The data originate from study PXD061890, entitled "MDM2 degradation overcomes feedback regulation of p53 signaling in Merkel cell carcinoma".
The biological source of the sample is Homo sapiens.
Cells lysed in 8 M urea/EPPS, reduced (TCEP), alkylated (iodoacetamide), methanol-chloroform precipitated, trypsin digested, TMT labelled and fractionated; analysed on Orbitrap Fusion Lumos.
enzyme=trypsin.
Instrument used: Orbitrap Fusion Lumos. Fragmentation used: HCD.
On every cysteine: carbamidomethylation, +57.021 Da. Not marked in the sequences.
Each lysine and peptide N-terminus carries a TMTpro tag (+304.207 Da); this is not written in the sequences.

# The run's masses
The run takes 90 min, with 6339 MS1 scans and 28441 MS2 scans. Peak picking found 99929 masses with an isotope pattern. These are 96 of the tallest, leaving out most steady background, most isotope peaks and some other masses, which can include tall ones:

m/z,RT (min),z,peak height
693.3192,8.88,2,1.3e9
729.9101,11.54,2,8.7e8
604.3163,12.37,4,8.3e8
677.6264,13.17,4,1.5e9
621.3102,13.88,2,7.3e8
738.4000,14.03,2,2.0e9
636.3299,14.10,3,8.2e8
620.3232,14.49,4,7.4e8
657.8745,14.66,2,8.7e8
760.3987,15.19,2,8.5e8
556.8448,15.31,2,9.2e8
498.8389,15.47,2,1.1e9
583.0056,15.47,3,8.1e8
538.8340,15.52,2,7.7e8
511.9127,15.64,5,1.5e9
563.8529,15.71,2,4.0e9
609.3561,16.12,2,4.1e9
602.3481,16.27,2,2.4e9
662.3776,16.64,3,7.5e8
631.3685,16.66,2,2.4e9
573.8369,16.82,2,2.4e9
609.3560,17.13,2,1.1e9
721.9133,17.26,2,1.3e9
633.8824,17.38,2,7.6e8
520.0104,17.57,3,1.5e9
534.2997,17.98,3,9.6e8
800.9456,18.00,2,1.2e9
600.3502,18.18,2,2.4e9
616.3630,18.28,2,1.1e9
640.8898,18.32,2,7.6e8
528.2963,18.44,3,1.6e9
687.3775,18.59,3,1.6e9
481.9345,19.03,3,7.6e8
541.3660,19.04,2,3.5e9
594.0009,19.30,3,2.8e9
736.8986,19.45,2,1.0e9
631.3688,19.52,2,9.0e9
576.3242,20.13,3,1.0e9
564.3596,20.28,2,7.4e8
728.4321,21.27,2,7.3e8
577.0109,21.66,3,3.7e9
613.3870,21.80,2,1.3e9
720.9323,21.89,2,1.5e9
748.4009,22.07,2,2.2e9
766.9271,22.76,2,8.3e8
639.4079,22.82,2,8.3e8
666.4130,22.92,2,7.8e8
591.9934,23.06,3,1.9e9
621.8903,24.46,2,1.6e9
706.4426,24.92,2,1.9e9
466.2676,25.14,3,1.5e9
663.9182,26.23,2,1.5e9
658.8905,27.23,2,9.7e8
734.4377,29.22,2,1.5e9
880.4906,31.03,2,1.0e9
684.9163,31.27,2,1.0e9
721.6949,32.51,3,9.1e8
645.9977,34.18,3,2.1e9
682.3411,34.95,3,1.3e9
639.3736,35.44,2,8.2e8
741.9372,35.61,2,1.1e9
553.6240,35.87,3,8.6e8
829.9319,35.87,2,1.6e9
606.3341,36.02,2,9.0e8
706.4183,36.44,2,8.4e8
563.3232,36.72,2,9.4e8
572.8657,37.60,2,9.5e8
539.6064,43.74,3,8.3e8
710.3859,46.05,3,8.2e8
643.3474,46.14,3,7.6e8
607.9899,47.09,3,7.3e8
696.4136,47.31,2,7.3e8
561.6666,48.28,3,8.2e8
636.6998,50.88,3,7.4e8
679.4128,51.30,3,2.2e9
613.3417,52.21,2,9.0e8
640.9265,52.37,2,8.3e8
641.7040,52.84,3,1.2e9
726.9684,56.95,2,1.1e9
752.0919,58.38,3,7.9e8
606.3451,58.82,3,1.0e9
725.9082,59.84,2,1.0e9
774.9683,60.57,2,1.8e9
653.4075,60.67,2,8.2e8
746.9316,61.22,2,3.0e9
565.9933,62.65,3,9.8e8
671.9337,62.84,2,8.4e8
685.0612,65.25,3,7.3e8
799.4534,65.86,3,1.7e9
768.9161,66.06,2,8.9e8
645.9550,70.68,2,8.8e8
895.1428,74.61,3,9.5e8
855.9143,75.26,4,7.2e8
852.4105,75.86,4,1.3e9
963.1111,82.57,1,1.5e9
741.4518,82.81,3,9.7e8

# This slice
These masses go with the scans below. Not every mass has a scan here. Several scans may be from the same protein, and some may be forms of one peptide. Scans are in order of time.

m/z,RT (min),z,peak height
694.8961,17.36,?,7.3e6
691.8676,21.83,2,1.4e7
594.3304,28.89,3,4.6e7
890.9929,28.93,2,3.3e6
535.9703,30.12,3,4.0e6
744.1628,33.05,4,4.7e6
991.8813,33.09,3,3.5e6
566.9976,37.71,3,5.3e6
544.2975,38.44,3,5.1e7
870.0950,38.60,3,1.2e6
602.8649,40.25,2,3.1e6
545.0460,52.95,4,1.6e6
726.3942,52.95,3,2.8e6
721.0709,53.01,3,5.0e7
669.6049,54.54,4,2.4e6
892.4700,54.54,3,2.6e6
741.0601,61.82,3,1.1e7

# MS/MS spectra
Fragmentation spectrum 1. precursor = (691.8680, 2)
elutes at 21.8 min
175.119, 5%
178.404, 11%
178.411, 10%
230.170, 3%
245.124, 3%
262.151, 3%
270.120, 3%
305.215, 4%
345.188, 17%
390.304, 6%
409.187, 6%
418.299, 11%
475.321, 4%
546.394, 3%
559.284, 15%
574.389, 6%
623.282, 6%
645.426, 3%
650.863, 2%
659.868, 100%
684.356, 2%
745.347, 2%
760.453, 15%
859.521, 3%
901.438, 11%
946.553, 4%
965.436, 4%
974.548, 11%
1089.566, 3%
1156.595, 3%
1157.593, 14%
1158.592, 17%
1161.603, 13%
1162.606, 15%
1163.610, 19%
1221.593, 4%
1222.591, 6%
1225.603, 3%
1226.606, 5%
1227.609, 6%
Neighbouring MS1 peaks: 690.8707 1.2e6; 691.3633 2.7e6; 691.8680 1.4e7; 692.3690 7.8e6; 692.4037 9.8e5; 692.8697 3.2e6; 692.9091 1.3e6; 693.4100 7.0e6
Peptide call: IGVADVDM(+15.99)SR
How sure: 0.99
From: SPRY domain-containing protein 4 (SPRYD4, Q8WW59)
Fragment assignments:
- y1, 175.119
- y2-NH3, 245.124
- y2, 262.151
- intact tag, 305.215
- y3-CH4SO, 345.188
- a1, 390.304
- y3, 409.187
- b1, 418.299
- b2, 475.321
- a3, 546.394
- y5-CH4SO, 559.284
- b3, 574.389
- y5, 623.282
- b4, 645.426
- precursor-CH4SO 2+, 659.868
- y7-CH4SO, 745.347
- b5, 760.453
- b6, 859.521
- y9-CH4SO, 901.438
- a7, 946.553
- y9, 965.436
- b7, 974.548

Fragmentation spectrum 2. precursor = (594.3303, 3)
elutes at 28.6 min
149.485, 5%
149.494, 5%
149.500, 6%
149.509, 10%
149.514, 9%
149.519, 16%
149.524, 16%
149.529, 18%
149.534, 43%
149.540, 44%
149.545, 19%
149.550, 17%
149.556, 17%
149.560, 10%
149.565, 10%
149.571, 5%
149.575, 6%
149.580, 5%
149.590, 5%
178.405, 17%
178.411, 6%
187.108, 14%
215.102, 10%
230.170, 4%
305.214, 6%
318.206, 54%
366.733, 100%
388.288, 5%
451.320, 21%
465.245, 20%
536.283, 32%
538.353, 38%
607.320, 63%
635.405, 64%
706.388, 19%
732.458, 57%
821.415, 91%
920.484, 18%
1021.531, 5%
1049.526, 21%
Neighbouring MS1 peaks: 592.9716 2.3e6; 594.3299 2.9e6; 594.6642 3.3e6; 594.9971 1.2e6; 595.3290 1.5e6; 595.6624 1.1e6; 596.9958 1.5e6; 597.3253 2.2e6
Peptide call: CAAVDVEPPSK
How sure: 0.99
From: Spliceosome associated factor 3, U4/U6 recycling protein (SART3, Q15020)
Fragment assignments:
- internal-VD-CO, 187.108
- internal-VD, 215.102
- intact tag, 305.214
- y3 2+, 318.206
- y4 2+, 366.733
- y1, 451.320
- b1, 465.245
- b2, 536.283
- y2, 538.353
- b3, 607.320
- y3, 635.405
- b4, 706.388
- y4, 732.458
- b5, 821.415
- b6, 920.484
- a7, 1021.531
- b7, 1049.526

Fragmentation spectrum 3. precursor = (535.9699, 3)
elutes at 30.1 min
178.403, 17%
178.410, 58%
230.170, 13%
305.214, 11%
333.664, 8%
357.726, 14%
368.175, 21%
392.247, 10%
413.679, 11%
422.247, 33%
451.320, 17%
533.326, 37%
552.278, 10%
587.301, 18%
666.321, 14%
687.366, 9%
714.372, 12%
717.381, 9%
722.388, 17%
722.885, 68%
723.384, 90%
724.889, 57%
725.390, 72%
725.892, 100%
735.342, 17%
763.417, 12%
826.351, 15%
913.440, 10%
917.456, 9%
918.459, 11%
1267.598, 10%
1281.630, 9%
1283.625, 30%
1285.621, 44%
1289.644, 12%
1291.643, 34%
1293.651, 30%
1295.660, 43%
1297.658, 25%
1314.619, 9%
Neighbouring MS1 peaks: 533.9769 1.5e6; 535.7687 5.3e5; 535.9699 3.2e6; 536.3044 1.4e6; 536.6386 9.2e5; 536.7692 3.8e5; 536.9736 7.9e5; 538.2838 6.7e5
Peptide call: unknown

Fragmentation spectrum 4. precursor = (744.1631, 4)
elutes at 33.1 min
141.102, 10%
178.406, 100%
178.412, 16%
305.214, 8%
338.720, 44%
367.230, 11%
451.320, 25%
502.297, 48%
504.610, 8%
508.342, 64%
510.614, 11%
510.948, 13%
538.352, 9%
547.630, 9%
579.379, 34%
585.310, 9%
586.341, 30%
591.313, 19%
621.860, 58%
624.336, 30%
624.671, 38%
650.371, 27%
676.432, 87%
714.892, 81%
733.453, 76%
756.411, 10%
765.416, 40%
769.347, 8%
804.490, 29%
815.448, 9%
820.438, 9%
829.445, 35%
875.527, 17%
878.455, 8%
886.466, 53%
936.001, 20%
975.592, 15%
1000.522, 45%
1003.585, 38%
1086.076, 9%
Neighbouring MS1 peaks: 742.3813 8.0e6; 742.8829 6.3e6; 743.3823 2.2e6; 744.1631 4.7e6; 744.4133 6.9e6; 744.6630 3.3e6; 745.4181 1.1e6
Peptide call: RVENSIPAAGETQNVEVAAGPAGK
How sure: 0.99
From: Spliceosome associated factor 3, U4/U6 recycling protein (SART3, Q15020)
Fragment assignments:
- intact tag, 305.214
- y4 2+, 338.720
- y5 2+, 367.230
- y1, 451.320
- b6 2+, 502.297
- y2, 508.342
- y3, 579.379
- b8 2+, 586.341
- b9 2+, 621.860
- b10 2+, 650.371
- y4, 676.432
- b11 2+, 714.892
- y5, 733.453
- b12-H2O 2+, 756.411
- b12 2+, 765.416
- y6, 804.490
- b13-H2O 2+, 820.438
- b13 2+, 829.445
- y7, 875.527
- b14 2+, 886.466
- b15 2+, 936.001
- a6, 975.592
- b16 2+, 1000.522
- b6, 1003.585
- y20 2+, 1086.076

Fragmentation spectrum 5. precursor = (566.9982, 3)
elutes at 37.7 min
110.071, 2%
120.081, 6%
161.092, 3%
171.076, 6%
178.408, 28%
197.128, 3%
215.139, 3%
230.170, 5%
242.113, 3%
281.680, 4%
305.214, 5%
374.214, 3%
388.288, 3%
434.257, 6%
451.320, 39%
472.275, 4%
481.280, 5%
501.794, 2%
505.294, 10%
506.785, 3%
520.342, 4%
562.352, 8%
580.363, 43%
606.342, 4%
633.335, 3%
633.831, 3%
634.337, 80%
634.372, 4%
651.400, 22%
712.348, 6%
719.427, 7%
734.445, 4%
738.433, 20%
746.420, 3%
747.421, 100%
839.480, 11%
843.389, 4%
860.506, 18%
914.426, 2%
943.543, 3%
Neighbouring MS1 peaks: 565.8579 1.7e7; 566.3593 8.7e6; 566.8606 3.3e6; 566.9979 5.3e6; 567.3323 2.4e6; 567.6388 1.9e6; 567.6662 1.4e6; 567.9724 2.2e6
Peptide call: EAELLTSAEK
How sure: 0.99
From: Mitotic checkpoint serine/threonine-protein kinase BUB1 beta (BUB1B, O60566)
Fragment assignments:
- internal-LT-H2O, 197.128
- internal-LT, 215.139
- y2-H2O 2+, 281.680
- intact tag, 305.214
- b1, 434.257
- y1, 451.320
- b2, 505.294
- y2-H2O, 562.352
- y2, 580.363
- a3, 606.342
- b3, 634.337
- y3-NH3, 634.372
- y3, 651.400
- a4, 719.427
- y4, 738.433
- b4, 747.421
- y5, 839.480
- b5, 860.506
- b6-H2O, 943.543

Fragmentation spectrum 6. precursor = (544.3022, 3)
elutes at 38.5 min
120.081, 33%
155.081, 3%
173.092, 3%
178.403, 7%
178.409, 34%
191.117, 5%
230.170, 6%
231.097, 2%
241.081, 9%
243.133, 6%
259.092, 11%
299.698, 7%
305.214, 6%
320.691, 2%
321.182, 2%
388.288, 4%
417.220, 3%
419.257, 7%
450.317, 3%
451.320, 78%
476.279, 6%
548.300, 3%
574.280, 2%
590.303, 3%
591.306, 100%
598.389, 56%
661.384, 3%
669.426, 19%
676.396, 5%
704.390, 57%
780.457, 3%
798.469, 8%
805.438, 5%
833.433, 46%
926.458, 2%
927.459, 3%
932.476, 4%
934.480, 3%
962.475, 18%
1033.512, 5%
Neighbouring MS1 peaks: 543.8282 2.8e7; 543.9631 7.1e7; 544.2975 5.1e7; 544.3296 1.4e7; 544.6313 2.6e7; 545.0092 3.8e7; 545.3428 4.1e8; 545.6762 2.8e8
Peptide call: NGDLEEAFK
How sure: 0.99
From: DNA excision repair protein ERCC-6-like (ERCC6L, Q2NKX8)
Fragment assignments:
- imm F, 120.081
- internal-EE-CO, 231.097
- internal-EE-H2O, 241.081
- internal-LE, 243.133
- internal-EE, 259.092
- y2 2+, 299.698
- intact tag, 305.214
- b1, 419.257
- y1, 451.320
- b2, 476.279
- b3-NH3, 574.280
- b3, 591.306
- y2, 598.389
- y3, 669.426
- a4, 676.396
- b4, 704.390
- y4-H2O, 780.457
- y4, 798.469
- a5, 805.438
- b5, 833.433
- a6, 934.480
- b6, 962.475
- b7, 1033.512

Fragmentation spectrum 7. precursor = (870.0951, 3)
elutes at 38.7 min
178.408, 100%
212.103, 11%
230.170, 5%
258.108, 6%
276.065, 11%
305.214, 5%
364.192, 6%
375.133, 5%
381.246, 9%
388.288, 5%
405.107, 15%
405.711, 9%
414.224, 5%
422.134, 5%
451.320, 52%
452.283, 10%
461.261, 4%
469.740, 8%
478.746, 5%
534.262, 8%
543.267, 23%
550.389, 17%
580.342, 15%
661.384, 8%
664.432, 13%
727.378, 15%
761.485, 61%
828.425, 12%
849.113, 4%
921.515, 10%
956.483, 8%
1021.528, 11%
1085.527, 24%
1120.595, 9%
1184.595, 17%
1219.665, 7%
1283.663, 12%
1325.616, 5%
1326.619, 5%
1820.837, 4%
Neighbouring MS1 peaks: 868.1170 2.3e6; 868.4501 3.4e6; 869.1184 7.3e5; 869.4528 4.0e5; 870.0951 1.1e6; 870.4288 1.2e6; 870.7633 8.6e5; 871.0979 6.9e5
Peptide call: FQM(+15.99)TQEVVCDECPNVK
How sure: 0.99
From: DnaJ homolog subfamily B member 11 (DNAJB11, Q9UBS4)
Fragment assignments:
- internal-PN, 212.103
- internal-QE, 258.108
- internal-CD, 276.065
- intact tag, 305.214
- internal-VCD, 375.133
- y4 2+, 381.246
- internal-CDE, 405.107
- y1, 451.320
- b1, 452.283
- y5 2+, 461.261
- y2, 550.389
- b2, 580.342
- y3, 664.432
- b3, 727.378
- y4, 761.485
- b4, 828.425
- y5, 921.515
- b5, 956.483
- b6-CH4SO, 1021.528
- b6, 1085.527
- b7-CH4SO, 1120.595
- b7, 1184.595
- b8-CH4SO, 1219.665
- b8, 1283.663
- y8, 1325.616
- y8 isotope, 1326.619

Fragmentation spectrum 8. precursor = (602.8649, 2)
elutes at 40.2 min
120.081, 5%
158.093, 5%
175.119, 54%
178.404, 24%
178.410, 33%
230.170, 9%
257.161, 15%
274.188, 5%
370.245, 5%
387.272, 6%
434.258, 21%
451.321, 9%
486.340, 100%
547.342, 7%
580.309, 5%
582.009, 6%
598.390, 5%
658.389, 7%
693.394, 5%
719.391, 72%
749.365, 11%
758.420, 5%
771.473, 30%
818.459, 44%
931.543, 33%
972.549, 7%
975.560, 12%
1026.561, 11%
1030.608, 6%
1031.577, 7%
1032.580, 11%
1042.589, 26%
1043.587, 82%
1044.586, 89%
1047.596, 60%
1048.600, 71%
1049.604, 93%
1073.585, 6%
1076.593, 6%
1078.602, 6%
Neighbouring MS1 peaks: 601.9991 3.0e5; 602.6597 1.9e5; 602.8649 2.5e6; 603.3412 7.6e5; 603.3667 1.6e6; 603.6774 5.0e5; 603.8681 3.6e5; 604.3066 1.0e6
Peptide call: ELGDVLVR
How sure: 0.99
From: Roundabout homolog 2 (ROBO2, Q9HCK4)
Fragment assignments:
- y1-NH3, 158.093
- y1, 175.119
- y2-NH3, 257.161
- y2, 274.188
- y3-NH3, 370.245
- y3, 387.272
- b1, 434.258
- y4, 486.340
- b2, 547.342
- y6, 658.389
- b4, 719.391
- y7, 771.473
- b5, 818.459
- b6, 931.543
- b7, 1030.608

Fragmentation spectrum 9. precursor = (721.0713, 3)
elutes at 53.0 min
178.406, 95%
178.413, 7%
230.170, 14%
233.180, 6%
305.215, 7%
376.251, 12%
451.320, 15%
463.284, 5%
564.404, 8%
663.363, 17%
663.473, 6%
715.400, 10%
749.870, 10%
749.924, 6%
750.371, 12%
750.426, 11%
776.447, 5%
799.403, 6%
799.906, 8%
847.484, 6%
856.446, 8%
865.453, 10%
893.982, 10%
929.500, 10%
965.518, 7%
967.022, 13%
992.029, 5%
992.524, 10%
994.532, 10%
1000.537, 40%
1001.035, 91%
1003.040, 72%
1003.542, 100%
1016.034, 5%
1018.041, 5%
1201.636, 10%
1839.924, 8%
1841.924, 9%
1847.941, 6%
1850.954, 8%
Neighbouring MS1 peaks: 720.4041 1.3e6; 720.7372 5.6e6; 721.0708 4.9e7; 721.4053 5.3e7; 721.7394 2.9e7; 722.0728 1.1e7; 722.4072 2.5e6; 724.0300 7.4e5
Peptide call: ASAELALGENSEVLK + a sodium ion in place of a proton (+21.982 Da) (site open)
How sure: 0.40
Competing matches: another sequence or form, probability 0.60
From: Aspartate aminotransferase, mitochondrial (GOT2, P00505), if the peptide is right
Fragment assignments:
- intact tag, 305.215
- b1, 376.251
- y1, 451.320
- b2, 463.284
- y2, 564.404
- b4, 663.363
- y3, 663.473
- precursor-NH3 3+, 715.400
- y11 2+, 749.924
- y11 2+ isotope, 750.426
- b5, 776.447
- b6, 847.484
- y8, 1201.636

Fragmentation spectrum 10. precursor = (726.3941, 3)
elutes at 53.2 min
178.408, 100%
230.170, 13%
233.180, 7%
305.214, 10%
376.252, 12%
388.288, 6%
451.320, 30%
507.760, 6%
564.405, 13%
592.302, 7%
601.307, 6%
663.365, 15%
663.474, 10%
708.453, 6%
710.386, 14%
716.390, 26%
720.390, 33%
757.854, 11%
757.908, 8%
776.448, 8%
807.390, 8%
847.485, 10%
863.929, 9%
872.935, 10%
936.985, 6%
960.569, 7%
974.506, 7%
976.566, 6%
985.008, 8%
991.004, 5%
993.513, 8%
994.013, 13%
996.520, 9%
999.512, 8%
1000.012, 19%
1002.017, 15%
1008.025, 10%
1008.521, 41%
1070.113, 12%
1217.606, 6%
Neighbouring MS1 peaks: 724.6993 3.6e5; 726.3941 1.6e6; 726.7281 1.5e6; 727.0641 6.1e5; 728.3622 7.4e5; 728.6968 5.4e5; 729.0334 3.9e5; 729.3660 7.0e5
Peptide call: ASAELALGENSEVLK and a calcium ion in place of two protons (+37.947 Da), position not fixed by the fragments
How sure: 0.90
From: Aspartate aminotransferase, mitochondrial (GOT2, P00505)
Fragment assignments:
- intact tag, 305.214
- b1, 376.252
- y1, 451.320
- y2, 564.405
- y14 3+, 601.307
- b4, 663.365
- y3, 663.474
- precursor-H2O 3+, 720.390
- y11 2+, 757.908
- b5, 776.448
- b6, 847.485
- b7, 960.569
- y6-NH3, 976.566
- y8, 1217.606

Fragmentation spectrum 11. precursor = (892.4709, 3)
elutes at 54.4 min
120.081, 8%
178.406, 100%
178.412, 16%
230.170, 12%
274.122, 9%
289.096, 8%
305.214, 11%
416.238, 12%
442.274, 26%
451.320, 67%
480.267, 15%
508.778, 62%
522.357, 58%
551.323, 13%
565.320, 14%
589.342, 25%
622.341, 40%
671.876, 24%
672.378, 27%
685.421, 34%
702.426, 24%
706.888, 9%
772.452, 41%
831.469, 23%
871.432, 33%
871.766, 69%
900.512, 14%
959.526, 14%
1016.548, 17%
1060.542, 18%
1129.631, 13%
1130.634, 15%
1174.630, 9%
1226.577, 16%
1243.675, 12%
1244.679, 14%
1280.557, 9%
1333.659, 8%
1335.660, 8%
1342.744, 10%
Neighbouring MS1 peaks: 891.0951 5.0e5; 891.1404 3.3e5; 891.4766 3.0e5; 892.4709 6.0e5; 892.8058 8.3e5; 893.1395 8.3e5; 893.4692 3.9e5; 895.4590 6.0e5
Peptide call: HFIEQGINVCLCQSYAK
How sure: 0.99
From: Aspartate aminotransferase, mitochondrial (GOT2, P00505)
Fragment assignments:
- imm F, 120.081
- internal-CL, 274.122
- internal-CQ, 289.096
- intact tag, 305.214
- b4 2+, 416.238
- b1, 442.274
- y1, 451.320
- b5 2+, 480.267
- b6 2+, 508.778
- y2, 522.357
- b7 2+, 565.320
- b2, 589.342
- b8 2+, 622.341
- b9 2+, 671.876
- b9 2+ isotope, 672.378
- y3, 685.421
- b3, 702.426
- y4, 772.452
- b4, 831.469
- y5, 900.512
- b5, 959.526
- b6, 1016.548
- y6, 1060.542
- b7, 1129.631
- b7 isotope, 1130.634
- b8, 1243.675
- b8 isotope, 1244.679
- y8, 1333.659
- b9, 1342.744

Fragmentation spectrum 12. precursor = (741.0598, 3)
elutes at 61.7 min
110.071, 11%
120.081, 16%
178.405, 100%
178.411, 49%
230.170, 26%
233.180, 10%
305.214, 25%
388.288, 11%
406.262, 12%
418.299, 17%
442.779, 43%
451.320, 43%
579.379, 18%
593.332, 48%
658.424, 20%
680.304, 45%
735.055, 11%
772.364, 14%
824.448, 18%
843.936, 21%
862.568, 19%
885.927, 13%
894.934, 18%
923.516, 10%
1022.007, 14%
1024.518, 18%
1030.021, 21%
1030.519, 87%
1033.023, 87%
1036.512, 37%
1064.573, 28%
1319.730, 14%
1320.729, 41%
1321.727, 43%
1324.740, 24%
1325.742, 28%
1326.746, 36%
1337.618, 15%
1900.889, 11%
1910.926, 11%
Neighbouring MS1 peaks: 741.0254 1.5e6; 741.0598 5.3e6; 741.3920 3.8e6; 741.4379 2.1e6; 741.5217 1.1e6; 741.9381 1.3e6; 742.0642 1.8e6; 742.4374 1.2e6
Peptide call: TEGSLEDWDIAVQK with a sodium ion in place of a proton (+21.982 Da) (unlocalised)
How sure: 0.40
Competing matches: another sequence or form, probability 0.60
From: Spliceosome associated factor 3, U4/U6 recycling protein (SART3, Q15020), if the peptide is right
Fragment assignments:
- intact tag, 305.214
- b1, 406.262
- y1, 451.320
- y2, 579.379
- y7 2+, 593.332
- precursor-H2O 3+, 735.055
- y12 2+, 843.936
- y5, 862.568
- b7, 1036.512

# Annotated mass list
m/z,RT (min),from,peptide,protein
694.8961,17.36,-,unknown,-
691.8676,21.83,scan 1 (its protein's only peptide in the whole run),IGVADVDM(+15.99)SR,SPRYD4 (rests on one peptide)
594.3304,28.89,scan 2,CAAVDVEPPSK,SART3
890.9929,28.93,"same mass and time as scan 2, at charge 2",CAAVDVEPPSK,SART3
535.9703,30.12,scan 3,unknown,-
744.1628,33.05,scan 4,RVENSIPAAGETQNVEVAAGPAGK,SART3
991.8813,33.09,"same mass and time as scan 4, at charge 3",RVENSIPAAGETQNVEVAAGPAGK,SART3
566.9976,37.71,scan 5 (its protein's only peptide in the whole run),EAELLTSAEK,BUB1B (rests on one peptide)
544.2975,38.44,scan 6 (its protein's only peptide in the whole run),NGDLEEAFK,ERCC6L (rests on one peptide)
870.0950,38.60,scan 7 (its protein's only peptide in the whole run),FQM(+15.99)TQEVVCDECPNVK,DNAJB11 (rests on one peptide)
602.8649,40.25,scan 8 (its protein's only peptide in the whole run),ELGDVLVR,ROBO2 (rests on one peptide)
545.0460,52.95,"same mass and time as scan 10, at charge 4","ASAELALGENSEVLK and a calcium ion in place of two protons (+37.947 Da), position not fixed by the fragments",GOT2
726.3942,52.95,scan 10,ASAELALGENSEVLK with a calcium ion in place of two protons (+37.947 Da) (unlocalised),GOT2
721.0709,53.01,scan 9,ASAELALGENSEVLK + a sodium ion in place of a proton (+21.982 Da) (site open) (only a guess),"GOT2, if the peptide is right"
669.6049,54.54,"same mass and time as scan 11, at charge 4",HFIEQGINVCLCQSYAK,GOT2
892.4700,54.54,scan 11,HFIEQGINVCLCQSYAK,GOT2
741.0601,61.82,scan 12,TEGSLEDWDIAVQK + a sodium ion in place of a proton (+21.982 Da) (site open) (only a guess),"SART3, if the peptide is right"

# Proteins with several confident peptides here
- Scans 2 and 4: 2 peptides of Spliceosome associated factor 3, U4/U6 recycling protein (SART3, Q15020). These scans cover residues 646-680 of its 963 residues. Scan 12 may belong here too.
- Scans 10 and 11: 2 peptides of Aspartate aminotransferase, mitochondrial (GOT2, P00505). These scans cover residues 108-122 and 263-279 of its 430 residues. Scan 9 may belong here too.